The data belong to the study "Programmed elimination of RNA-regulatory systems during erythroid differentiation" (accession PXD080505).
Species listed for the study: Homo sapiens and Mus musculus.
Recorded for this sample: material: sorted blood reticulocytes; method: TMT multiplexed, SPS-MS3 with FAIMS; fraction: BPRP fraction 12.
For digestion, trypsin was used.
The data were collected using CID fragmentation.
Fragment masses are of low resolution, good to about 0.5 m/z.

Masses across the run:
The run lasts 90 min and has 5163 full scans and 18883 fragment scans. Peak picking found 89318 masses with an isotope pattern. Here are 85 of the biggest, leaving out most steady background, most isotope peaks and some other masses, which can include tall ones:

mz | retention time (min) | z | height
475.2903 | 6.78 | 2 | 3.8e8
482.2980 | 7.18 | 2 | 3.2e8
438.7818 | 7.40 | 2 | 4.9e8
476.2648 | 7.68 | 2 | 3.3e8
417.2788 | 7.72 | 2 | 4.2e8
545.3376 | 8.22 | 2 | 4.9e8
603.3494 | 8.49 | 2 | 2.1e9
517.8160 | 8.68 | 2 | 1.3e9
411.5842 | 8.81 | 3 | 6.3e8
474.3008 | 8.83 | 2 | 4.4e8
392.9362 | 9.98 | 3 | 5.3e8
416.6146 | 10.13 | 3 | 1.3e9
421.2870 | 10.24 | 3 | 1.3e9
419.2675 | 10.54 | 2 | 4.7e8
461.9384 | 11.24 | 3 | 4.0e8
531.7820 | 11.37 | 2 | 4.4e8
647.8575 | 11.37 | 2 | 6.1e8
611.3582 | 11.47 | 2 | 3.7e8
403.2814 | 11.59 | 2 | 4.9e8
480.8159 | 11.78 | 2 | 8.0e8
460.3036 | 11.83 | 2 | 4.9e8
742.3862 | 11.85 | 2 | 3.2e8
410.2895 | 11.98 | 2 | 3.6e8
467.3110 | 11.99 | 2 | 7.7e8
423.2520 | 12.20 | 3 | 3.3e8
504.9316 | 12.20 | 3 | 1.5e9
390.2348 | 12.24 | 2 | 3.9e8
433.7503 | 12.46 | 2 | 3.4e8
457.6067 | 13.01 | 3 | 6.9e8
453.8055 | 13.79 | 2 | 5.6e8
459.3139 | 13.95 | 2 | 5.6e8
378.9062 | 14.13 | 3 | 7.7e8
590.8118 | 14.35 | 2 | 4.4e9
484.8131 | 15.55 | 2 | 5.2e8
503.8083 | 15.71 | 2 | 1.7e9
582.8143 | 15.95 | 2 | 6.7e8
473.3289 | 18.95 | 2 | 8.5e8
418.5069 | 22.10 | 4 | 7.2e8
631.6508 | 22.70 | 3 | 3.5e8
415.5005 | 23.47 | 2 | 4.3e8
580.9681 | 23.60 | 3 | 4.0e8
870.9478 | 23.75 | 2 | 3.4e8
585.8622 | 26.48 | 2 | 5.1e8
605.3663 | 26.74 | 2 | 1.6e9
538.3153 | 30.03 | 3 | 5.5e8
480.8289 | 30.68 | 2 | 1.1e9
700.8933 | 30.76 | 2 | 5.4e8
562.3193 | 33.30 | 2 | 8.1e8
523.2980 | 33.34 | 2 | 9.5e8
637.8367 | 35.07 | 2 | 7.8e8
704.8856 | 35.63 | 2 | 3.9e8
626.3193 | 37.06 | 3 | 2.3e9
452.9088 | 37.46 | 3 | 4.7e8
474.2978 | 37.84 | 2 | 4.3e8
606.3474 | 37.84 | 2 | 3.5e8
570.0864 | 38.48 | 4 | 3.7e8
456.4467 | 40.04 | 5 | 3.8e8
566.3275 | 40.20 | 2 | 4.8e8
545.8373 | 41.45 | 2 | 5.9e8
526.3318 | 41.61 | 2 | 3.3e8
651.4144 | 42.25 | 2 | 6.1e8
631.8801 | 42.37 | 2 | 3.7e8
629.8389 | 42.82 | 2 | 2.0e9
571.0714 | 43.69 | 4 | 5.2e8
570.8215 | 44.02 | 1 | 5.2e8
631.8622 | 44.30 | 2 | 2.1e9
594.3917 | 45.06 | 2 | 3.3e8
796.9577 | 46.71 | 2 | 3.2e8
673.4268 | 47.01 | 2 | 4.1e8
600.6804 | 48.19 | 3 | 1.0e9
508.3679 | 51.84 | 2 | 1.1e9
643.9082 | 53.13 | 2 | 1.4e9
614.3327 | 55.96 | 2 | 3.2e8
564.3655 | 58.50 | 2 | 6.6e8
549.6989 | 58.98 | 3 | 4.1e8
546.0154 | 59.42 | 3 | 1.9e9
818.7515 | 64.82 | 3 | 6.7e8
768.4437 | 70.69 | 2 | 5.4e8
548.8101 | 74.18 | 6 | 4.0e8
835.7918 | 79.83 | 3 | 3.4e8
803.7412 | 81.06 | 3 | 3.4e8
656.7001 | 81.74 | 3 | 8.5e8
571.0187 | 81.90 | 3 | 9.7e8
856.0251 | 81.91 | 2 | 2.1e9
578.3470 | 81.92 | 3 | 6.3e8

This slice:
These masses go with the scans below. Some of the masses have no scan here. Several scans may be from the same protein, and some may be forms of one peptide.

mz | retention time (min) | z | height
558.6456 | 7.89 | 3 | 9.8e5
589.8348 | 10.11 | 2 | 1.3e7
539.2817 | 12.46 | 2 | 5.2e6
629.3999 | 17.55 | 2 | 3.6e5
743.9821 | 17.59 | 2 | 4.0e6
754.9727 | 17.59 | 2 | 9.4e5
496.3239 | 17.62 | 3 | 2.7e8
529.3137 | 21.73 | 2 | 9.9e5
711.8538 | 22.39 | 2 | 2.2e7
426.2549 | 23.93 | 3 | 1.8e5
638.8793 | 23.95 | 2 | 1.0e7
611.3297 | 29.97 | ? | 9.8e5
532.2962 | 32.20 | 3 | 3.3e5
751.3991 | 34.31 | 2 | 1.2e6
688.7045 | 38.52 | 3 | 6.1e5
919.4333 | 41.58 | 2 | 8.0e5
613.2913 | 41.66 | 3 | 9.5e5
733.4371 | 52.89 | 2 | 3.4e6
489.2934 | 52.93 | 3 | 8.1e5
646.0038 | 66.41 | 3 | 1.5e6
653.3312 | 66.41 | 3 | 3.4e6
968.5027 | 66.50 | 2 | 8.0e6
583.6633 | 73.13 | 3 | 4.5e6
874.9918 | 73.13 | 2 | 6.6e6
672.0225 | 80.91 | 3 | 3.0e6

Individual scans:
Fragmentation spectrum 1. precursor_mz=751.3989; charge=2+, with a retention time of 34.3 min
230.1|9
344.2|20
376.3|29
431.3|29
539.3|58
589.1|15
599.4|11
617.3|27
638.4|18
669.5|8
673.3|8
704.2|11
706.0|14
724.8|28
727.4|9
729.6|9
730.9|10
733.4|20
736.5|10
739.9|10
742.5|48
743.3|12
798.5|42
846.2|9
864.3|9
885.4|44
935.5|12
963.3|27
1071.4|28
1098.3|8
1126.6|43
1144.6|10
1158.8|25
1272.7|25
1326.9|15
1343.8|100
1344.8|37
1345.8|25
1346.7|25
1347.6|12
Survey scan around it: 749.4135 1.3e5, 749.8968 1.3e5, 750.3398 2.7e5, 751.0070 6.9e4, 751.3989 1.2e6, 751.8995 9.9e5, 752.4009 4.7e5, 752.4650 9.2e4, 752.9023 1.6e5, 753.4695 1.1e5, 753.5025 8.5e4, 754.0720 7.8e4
Ions assigned: 376.3 [y1 +K(tmt)], 539.3 [y2 +Y], 638.4 [y3 +V], 798.5 [y4 +C(cam)], 885.4 [y5 +S], 344.2 [b1 +(tmt)-N], 431.3 [b2 +S], 617.3 [b3 +W], 704.2 [b4 +S], 864.3 [b5 +C(cam)], 963.3 [b6 +V], 1126.6 [b7 +Y], 599.4 [b3-18], 935.5 [a6], 742.5 [p-18^2]
Sequences that fit:
* (tmt)-NSWSC(cam)VYK(tmt) 0.99
Protein: Muskelin (Mkln1, O89050)

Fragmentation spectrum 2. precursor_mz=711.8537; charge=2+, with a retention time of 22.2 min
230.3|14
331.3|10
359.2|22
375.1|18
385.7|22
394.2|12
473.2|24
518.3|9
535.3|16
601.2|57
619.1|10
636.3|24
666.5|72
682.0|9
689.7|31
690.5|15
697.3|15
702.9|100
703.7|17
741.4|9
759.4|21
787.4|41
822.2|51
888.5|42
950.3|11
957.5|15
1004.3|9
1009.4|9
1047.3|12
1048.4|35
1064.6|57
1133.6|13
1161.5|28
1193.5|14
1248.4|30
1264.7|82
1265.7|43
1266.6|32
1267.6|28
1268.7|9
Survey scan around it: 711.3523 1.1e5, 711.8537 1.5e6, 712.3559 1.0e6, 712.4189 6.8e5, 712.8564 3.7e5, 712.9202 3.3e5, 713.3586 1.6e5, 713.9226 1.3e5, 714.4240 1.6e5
Ions assigned: 375.1 [y3 +ISR], 535.3 [y4 +C(cam)], 636.3 [y5 +T], 822.2 [y6 +W], 950.3 [y7 +Q], 1064.6 [y8 +N], 359.2 [b1 +(tmt)-E], 473.2 [b2 +N], 601.2 [b3 +Q], 787.4 [b4 +W], 888.5 [b5 +T], 1048.4 [b6 +C(cam)], 1161.5 [b7 +I], 1248.4 [b8 +S], 518.3 [y4-17], 1047.3 [y8-17], 331.3 [a1], 759.4 [a4], 1133.6 [a7], 702.9 [p-18^2]
Sequences that fit:
* (tmt)-ENQWTC(cam)ISR 0.99
Protein: Muskelin (Mkln1, O89050)

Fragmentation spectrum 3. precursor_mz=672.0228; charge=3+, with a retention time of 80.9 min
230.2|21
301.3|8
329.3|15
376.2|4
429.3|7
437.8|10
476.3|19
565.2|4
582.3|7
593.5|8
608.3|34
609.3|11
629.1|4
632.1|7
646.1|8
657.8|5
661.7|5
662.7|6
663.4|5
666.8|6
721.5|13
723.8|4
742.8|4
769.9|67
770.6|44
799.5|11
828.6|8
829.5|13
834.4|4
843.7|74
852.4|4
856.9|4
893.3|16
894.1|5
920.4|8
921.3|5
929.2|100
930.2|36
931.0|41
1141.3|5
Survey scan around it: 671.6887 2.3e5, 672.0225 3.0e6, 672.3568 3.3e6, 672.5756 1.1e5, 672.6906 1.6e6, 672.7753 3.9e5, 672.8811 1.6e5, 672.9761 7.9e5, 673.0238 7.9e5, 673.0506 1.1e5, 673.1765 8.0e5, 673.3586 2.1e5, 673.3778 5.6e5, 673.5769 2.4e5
Ions assigned: 376.2 [y1 +K(tmt)], 593.5 [y3 +GC(cam)], 852.4 [y5 +QM], 608.3 [y8^2 +IVE(na)], 721.5 [y10^2 +PE], 769.9 [y11^2 +P], 843.7 [y12^2 +F], 329.3 [b1 +(tmt)-V], 476.3 [b2 +F], 799.5 [b5 +PPE], 646.1 [b9^2], 301.3 [a1]
Sequences that fit:
* (tmt)-VFPPEIVEQMGC(cam)K(tmt), carrying a sodium ion in place of a proton (+21.982 Da) at an undetermined site 0.90
Protein: Vesicle-fusing ATPase (Nsf, P46460)

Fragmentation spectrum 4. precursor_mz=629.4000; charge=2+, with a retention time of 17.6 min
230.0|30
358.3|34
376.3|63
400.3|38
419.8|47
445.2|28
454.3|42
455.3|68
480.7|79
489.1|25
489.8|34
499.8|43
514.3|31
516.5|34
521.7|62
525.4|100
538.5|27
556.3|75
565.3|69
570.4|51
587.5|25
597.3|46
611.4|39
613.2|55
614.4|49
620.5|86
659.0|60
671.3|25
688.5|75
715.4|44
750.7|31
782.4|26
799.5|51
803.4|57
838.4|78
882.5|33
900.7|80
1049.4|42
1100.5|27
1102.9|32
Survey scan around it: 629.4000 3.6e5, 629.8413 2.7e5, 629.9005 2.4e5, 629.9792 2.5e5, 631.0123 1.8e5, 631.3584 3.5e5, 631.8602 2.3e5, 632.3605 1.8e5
Ions assigned: 376.3 [y1 +K(tmt)], 688.5 [y4 +QAI], 803.4 [y5 +D], 900.7 [y6 +P], 455.3 [b2 +K(tmt)P], 570.4 [b3 +D], 882.5 [b6 +QAI], 358.3 [y1-18], 620.5 [p-18^2]
Sequences that fit:
* K(tmt)PDQAIK(tmt) 0.75
* (tmt)-KPDQAIK(tmt) 0.05
Positional isomers that this scan does not fully resolve.
Protein: Acylamino-acid-releasing enzyme (Apeh, Q8R146), if the peptide is right

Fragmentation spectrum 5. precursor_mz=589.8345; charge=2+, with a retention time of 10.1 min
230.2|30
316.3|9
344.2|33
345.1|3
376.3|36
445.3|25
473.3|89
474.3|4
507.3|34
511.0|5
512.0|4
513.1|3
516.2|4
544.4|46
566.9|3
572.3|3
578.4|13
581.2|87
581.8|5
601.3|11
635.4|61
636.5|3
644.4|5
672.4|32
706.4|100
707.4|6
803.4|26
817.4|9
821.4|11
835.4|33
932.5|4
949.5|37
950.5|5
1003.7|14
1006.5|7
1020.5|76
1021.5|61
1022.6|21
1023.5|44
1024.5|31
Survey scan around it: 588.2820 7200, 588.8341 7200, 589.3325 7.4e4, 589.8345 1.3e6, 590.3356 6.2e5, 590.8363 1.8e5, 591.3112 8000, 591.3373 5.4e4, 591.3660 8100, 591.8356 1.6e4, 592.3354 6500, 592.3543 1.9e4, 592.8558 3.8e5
Ions assigned: 376.3 [y1 +K(tmt)], 507.3 [y2 +M], 578.4 [y3 +A], 635.4 [y4 +G], 706.4 [y5 +A], 835.4 [y6 +E], 344.2 [b1 +(tmt)-N], 473.3 [b2 +E], 544.4 [b3 +A], 601.3 [b4 +G], 672.4 [b5 +A], 803.4 [b6 +M], 817.4 [y6-18], 316.3 [a1], 445.3 [a2], 516.2 [a3], 644.4 [a5], 581.2 [p-18^2], 474.3 [b2 isotope], 636.5 [y4 isotope], 707.4 [y5 isotope]
Sequences that fit:
* (tmt)-NEAGAMK(tmt) 0.99
Protein: Zinc finger CCCH-type antiviral protein 1 (Zc3hav1, Q3UPF5)

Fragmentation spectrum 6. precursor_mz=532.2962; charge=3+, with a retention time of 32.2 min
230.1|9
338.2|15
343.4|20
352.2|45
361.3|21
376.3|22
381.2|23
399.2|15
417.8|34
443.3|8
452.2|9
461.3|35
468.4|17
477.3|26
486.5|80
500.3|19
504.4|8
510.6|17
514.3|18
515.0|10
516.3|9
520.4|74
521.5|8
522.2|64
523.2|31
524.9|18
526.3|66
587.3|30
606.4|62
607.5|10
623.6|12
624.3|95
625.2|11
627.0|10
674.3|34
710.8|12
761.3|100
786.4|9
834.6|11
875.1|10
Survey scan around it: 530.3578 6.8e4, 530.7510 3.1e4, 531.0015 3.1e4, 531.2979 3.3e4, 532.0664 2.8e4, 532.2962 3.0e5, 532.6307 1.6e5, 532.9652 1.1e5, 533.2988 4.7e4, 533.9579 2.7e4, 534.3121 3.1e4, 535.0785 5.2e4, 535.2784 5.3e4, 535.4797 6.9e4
Ions assigned: 399.2 [y3 +SHR], 500.3 [y4 +T], 587.3 [y5 +S], 674.3 [y6 +S], 761.3 [y7 +S], 486.5 [y9^2 +PL], 627.0 [y12^2 +PPS], 624.3 [b4], 834.6 [b6 +PL], 417.8 [b6^2], 461.3 [b7^2 +S], 710.8 [b12^2], 477.3 [y9-18^2], 606.4 [b4-18], 381.2 [y7^2 or y3-18], 526.3 [p-18^3], 607.5 [b4-18 isotope], 625.2 [b4 isotope]
Sequences that fit:
* (tmt)-LPPSPLSSSTSHR 0.99
Protein: Zinc finger CCCH-type antiviral protein 1 (Zc3hav1, Q3UPF5)

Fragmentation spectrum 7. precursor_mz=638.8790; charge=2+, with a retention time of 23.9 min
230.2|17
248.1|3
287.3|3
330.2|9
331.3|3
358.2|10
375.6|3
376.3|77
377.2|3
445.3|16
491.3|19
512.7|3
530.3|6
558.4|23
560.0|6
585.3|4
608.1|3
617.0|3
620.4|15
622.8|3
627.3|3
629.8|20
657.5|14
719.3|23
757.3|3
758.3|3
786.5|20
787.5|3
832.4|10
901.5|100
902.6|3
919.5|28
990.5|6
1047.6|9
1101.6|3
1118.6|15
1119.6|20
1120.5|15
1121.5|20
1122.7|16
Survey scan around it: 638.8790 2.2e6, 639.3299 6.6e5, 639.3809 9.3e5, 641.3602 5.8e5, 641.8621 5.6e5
Ions assigned: 376.3 [y1 +K(tmt)], 491.3 [y2 +D], 620.4 [y3 +E], 719.3 [y4 +V], 832.4 [y5 +I], 919.5 [y6 +S], 990.5 [y7 +A], 287.3 [b1 +(tmt)-G], 358.2 [b2 +A], 445.3 [b3 +S], 558.4 [b4 +I], 657.5 [b5 +V], 786.5 [b6 +E], 901.5 [b7 +D], 330.2 [a2], 530.3 [a4], 629.8 [p-18^2], 377.2 [y1 isotope], 787.5 [b6 isotope]
Sequences that fit:
* (tmt)-GASIVEDK(tmt) 0.99
Protein: Glutamate dehydrogenase 1, mitochondrial (Glud1, P26443) (or a close relative)

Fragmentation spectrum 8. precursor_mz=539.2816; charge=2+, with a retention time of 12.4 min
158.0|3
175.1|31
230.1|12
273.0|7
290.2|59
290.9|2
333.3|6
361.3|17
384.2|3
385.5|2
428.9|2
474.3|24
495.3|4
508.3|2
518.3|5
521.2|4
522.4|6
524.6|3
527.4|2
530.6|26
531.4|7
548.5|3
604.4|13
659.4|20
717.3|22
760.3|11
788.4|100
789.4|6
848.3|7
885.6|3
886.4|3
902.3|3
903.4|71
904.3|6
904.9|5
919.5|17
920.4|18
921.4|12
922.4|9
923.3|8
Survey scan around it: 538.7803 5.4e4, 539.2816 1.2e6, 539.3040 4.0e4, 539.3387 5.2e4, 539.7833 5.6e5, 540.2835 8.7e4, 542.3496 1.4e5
Ions assigned: 175.1 [y1 +R], 290.2 [y2 +D], 604.4 [y5 +GQE], 717.3 [y6 +L], 361.3 [b1 +(tmt)-M], 474.3 [b2 +L], 531.4 [b3 +G], 659.4 [b4 +Q], 788.4 [b5 +E], 903.4 [b6 +D], 333.3 [a1], 760.3 [a5], 530.6 [p-18^2], 789.4 [b5 isotope], 904.3 [b6 isotope]
Sequences that fit:
* (tmt)-MLGQEDR 0.99
Protein: Acylamino-acid-releasing enzyme (Apeh, Q8R146)

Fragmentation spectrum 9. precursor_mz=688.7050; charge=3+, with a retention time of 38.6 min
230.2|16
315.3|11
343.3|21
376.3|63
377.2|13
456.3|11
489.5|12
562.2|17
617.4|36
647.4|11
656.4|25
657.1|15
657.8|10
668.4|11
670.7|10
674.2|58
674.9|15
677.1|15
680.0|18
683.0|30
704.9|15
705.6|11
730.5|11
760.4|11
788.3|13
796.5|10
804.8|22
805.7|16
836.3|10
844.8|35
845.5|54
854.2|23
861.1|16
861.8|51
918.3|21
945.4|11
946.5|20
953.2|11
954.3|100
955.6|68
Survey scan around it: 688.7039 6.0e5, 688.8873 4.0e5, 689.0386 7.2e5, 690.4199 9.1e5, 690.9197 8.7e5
Ions assigned: 376.3 [y1 +K(tmt)], 562.2 [y3 +AD], 704.9 [y12^2], 804.8 [y14^2 +AE], 861.8 [y15^2 +I], 343.3 [b1 +(tmt)-I], 456.3 [b2 +I], 656.4 [b4 +AE], 844.8 [b15^2], 760.4 [y13-18^2], 315.3 [a1], 683.0 [p-18^3], 377.2 [y1 isotope]
Sequences that fit:
* (tmt)-IIAEGANGPTTPEADK(tmt) plus a sodium ion in place of a proton (+21.982 Da), site not determined 0.40
Protein: Glutamate dehydrogenase 1, mitochondrial (Glud1, P26443) (or a close relative), if the peptide is right

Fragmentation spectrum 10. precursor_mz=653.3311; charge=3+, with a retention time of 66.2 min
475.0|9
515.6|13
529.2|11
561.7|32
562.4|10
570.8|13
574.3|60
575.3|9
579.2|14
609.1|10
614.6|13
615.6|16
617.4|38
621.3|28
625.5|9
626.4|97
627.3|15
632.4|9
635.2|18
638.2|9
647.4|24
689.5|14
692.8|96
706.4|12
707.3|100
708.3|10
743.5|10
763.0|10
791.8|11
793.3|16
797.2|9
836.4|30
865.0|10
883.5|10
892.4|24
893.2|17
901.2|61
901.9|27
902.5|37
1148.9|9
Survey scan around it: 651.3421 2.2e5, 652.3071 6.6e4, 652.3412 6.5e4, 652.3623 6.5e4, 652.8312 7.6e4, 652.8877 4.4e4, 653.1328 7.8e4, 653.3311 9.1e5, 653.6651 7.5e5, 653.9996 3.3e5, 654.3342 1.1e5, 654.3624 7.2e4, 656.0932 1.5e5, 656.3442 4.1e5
Ions assigned: 475.0 [y4], 574.3 [y5 +V], 626.4 [y11^2], 763.0 [y14^2 +GTD], 836.4 [y15^2 +F], 707.3 [b5], 529.2 [b8^2 +E(na)QA], 635.2 [b10^2 +IV], 692.8 [b11^2 +D], 791.8 [b13^2 +VV], 892.4 [b15^2 +SN], 617.4 [y11-18^2], 883.5 [b15-18^2 or y8-18], 647.4 [p-18^3], 575.3 [y5 isotope], 708.3 [b5 isotope]
Sequences that fit:
* (tmt)-GFGTDEQAIVDVVSNR plus a sodium ion in place of a proton (+21.982 Da), site not determined 0.40
Protein: Annexin A7 (Anxa7, Q07076), if the peptide is right

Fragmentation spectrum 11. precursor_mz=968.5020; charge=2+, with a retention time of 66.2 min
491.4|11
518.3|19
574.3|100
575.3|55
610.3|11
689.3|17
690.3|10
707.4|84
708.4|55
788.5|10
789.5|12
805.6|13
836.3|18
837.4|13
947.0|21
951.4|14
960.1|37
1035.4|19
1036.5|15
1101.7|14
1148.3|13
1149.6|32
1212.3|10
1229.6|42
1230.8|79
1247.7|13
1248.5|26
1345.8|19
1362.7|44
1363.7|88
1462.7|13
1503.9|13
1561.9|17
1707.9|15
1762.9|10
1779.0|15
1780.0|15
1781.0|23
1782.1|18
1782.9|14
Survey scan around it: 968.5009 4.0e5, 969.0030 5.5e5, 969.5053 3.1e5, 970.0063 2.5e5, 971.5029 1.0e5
Ions assigned: 574.3 [y5], 788.5 [y7 +VD], 1229.6 [y11], 491.4 [b3 +(tmt)-GFG], 707.4 [b5 +TD], 836.3 [b6 +E], 1035.4 [b8 +QA], 1247.7 [b10 +IV], 1362.7 [b11 +D], 689.3 [b5-18 or y6], 1036.5 [b8 isotope]
Sequences that fit:
* (tmt)-GFGTDEQAIVDVVSNR 0.90
Protein: Annexin A7 (Anxa7, Q07076)

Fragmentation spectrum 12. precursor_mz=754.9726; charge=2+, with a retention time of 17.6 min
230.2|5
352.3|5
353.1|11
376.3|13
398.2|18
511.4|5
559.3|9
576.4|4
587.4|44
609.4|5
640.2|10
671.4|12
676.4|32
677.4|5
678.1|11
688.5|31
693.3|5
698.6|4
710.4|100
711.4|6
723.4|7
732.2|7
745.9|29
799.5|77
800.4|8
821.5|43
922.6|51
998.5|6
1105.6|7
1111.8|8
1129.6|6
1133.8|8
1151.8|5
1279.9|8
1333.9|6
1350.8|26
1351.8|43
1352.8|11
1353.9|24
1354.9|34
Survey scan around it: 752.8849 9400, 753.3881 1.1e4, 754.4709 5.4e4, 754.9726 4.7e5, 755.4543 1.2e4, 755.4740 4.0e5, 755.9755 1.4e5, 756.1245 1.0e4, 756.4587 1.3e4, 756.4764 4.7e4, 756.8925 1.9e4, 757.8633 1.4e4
Ions assigned: no assignments
Sequences that fit: none found

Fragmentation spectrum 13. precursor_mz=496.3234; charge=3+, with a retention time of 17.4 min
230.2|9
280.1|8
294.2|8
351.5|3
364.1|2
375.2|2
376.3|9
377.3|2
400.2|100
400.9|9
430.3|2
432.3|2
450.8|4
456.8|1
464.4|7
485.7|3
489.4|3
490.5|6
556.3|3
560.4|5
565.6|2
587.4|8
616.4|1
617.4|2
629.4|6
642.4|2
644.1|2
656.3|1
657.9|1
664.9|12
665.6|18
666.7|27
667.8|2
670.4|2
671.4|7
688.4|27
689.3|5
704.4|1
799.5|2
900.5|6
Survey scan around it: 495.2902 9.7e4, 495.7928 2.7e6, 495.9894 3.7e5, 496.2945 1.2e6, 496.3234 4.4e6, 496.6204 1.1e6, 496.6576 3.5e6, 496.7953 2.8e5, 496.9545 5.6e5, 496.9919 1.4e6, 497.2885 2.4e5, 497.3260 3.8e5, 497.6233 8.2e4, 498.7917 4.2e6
Ions assigned: 376.3 [y1 +K(tmt)], 489.4 [y2 +I], 560.4 [y3 +A], 688.4 [y4 +Q], 900.5 [y6 +PD], 450.8 [y6^2], 587.4 [b1 +(tmt)-K(tmt)], 294.2 [b1^2], 799.5 [b3 +PD], 400.2 [b3^2], 464.4 [b4^2 +Q], 556.3 [b6^2 +AI], 671.4 [y4-17], 377.3 [y1 isotope], 689.3 [y4 isotope]
Sequences that fit:
* (tmt)-K(tmt)PDQAIK(tmt) 0.99
Protein: Acylamino-acid-releasing enzyme (Apeh, Q8R146)

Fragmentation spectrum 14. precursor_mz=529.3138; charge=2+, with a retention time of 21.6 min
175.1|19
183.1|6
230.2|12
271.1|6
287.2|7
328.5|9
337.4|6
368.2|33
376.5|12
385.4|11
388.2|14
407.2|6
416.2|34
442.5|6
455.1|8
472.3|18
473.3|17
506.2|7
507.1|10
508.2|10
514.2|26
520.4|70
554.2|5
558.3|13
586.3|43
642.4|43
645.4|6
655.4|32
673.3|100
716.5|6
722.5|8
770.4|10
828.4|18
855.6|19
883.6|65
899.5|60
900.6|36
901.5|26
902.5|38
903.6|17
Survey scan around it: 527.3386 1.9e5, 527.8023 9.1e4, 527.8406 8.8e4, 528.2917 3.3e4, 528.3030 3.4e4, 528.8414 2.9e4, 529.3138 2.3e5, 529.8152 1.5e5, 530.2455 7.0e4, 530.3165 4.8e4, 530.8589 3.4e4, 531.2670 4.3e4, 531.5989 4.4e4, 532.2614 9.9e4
Ions assigned: 175.1 [y1 +R], 472.3 [y4 +SPL], 642.4 [y6 +GI], 287.2 [b1 +(tmt)-G], 416.2 [b2 +E], 473.3 [b3 +G], 586.3 [b4 +I], 673.3 [b5 +S], 770.4 [b6 +P], 883.6 [b7 +L], 271.1 [y2-17], 368.2 [y3-17], 655.4 [b5-18], 388.2 [a2], 558.3 [a4], 645.4 [a5], 520.4 [p-18^2]
Sequences that fit:
* (tmt)-GEGISPLR 0.99
Protein: Calmodulin-regulated spectrin-associated protein 2 (Camsap2, Q8C1B1)

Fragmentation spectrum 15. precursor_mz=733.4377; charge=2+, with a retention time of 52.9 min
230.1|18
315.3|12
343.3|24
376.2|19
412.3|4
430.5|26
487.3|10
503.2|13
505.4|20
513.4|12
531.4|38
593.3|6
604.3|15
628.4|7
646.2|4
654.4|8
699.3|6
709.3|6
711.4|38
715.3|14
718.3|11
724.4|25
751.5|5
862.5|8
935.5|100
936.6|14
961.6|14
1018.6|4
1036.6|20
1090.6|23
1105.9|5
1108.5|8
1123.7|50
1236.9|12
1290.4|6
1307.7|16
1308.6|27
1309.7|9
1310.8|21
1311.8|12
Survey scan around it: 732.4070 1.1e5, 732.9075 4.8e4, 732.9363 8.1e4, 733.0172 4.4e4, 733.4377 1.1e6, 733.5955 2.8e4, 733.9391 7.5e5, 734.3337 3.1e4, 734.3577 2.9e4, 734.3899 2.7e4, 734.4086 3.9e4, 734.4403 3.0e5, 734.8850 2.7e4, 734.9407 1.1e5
Ions assigned: 376.2 [y1 +K(tmt)], 505.4 [y2 +E], 604.3 [y3 +V], 751.5 [y4 +F], 935.5 [y6 +PS], 1036.6 [y7 +T], 1123.7 [y8 +S], 343.3 [b1 +(tmt)-L], 430.5 [b2 +S], 531.4 [b3 +T], 628.4 [b4 +P], 715.3 [b5 +S], 862.5 [b6 +F], 961.6 [b7 +V], 1090.6 [b8 +E], 487.3 [y2-18], 1018.6 [y7-18], 412.3 [b2-18], 513.4 [b3-18], 315.3 [a1], 503.2 [a3], 724.4 [p-18^2], 936.6 [y6 isotope]
Sequences that fit:
* (tmt)-LSTPSFVEK(tmt) 0.99
Protein: Zinc finger CCCH-type antiviral protein 1 (Zc3hav1, Q3UPF5)

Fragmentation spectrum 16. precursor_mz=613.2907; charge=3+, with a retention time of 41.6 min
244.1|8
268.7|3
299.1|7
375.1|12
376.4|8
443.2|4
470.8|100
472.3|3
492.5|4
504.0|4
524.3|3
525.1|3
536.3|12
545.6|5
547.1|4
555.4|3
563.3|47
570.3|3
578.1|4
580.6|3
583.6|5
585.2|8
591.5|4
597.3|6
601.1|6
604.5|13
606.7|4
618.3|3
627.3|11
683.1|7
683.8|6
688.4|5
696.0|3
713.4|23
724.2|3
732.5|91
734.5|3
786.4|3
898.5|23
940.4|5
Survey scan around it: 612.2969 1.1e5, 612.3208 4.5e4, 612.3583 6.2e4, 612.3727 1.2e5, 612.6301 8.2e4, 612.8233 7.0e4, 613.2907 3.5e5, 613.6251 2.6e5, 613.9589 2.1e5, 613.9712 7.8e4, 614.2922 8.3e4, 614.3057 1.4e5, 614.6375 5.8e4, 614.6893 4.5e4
Ions assigned: 376.4 [y1 +K(tmt)], 536.3 [y2 +C(cam)], 940.4 [y5 +PC(cam)F], 470.8 [y5^2], 563.3 [y7^2 +GQ], 627.3 [y8^2 +Q], 683.8 [y9^2 +I], 732.5 [y10^2 +P], 244.1 [b3 +DAG], 375.1 [b4 +M], 472.3 [b5 +P], 585.2 [b6 +I], 713.4 [b7 +Q], 898.5 [b9 +GQ]
Sequences that fit:
* DAGMPIQGQPC(cam)FC(cam)K(tmt) 0.99
Protein: Protein argonaute-2 (Ago2, Q8CJG0) (or a close relative)

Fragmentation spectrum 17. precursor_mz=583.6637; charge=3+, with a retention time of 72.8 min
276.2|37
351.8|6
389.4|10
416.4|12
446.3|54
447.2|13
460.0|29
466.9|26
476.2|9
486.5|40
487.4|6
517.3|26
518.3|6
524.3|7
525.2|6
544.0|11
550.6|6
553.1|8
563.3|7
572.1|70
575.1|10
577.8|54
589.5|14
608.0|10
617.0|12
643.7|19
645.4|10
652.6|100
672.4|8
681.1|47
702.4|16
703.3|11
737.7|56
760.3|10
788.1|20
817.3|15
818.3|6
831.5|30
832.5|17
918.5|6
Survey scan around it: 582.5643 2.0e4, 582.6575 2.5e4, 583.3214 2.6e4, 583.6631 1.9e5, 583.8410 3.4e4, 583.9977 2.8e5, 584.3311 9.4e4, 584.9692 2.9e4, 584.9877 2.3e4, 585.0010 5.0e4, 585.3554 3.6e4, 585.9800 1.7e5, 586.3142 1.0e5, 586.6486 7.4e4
Ions assigned: 276.2 [y2 +TR], 389.4 [y3 +I], 446.3 [y4 +G], 517.3 [y5 +A], 645.4 [y6 +Q], 760.3 [y7 +D], 817.3 [y8 +G], 918.5 [y9 +T], 460.0 [y9^2], 524.3 [y10^2 +E], 476.2 [b2 +(tmt)-FV], 589.5 [b3 +L], 702.4 [b4 +L], 351.8 [b4^2], 831.5 [b5 +E], 466.9 [b6^2 +T], 553.1 [b8^2 +GD], 617.0 [b9^2 +Q], 652.6 [b10^2 +A], 681.1 [b11^2 +G], 737.7 [b12^2 +I], 788.1 [b13^2 +T], 486.5 [b7-18^2], 544.0 [b8-18^2], 608.0 [b9-18^2], 577.8 [p-18^3], 447.2 [y4 isotope], 518.3 [y5 isotope], 818.3 [y8 isotope], 832.5 [b5 isotope]
Sequences that fit:
* (tmt)-FVLLETGDQAGITR 0.99
Protein: Zinc finger CCCH-type antiviral protein 1 (Zc3hav1, Q3UPF5)

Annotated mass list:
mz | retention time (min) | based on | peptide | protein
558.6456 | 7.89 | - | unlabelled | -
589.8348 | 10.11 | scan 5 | (tmt)-NEAGAMK(tmt) | Zc3hav1
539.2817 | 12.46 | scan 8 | (tmt)-MLGQEDR | Apeh
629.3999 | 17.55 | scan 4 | K(tmt)PDQAIK(tmt) (uncertain) | Apeh, if the peptide is right
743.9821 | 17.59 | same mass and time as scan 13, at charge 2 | (tmt)-K(tmt)PDQAIK(tmt) | Apeh
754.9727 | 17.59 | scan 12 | unlabelled | -
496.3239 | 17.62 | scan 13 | (tmt)-K(tmt)PDQAIK(tmt) | Apeh
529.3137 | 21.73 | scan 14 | (tmt)-GEGISPLR | Camsap2
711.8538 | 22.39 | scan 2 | (tmt)-ENQWTC(cam)ISR | Mkln1
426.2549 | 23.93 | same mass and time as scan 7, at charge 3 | (tmt)-GASIVEDK(tmt) | Glud1 (or a close relative)
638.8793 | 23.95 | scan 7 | (tmt)-GASIVEDK(tmt) | Glud1 (or a close relative)
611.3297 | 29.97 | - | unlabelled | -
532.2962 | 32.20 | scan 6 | (tmt)-LPPSPLSSSTSHR | Zc3hav1
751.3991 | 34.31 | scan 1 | (tmt)-NSWSC(cam)VYK(tmt) | Mkln1
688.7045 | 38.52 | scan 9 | (tmt)-IIAEGANGPTTPEADK(tmt) with a sodium ion in place of a proton (+21.982 Da); the site is not settled (only a guess) | Glud1 (or a close relative), if the peptide is right
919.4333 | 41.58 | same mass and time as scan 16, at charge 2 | DAGMPIQGQPC(cam)FC(cam)K(tmt) | Ago2 (or a close relative)
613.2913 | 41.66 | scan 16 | DAGMPIQGQPC(cam)FC(cam)K(tmt) | Ago2 (or a close relative)
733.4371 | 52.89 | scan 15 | (tmt)-LSTPSFVEK(tmt) | Zc3hav1
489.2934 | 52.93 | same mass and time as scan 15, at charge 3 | (tmt)-LSTPSFVEK(tmt) | Zc3hav1
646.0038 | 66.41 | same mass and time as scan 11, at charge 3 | (tmt)-GFGTDEQAIVDVVSNR | Anxa7
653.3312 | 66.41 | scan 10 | (tmt)-GFGTDEQAIVDVVSNR and a sodium ion in place of a proton (+21.982 Da), position not fixed by the fragments (only a guess) | Anxa7, if the peptide is right
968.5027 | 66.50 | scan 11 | (tmt)-GFGTDEQAIVDVVSNR | Anxa7
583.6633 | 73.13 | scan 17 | (tmt)-FVLLETGDQAGITR | Zc3hav1
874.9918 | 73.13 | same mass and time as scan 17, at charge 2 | (tmt)-FVLLETGDQAGITR | Zc3hav1
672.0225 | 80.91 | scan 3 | (tmt)-VFPPEIVEQMGC(cam)K(tmt) with a sodium ion in place of a proton (+21.982 Da) (unlocalised) | Nsf

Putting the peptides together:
- Scans 1 and 2: 2 peptides of Muskelin (Mkln1, O89050). These scans cover residues 307-315 and 556-563 of its 735 residues.
- Scans 5, 6, 15 and 17: 4 peptides of Zinc finger CCCH-type antiviral protein 1 (Zc3hav1, Q3UPF5). These scans cover residues 49-62, 362-368, 535-547 and 679-687 of its 946 residues.
- Scans 8 and 13: 2 peptides of Acylamino-acid-releasing enzyme (Apeh, Q8R146). These scans cover residues 196-202 and 670-676 of its 732 residues. Scan 4 may belong here too.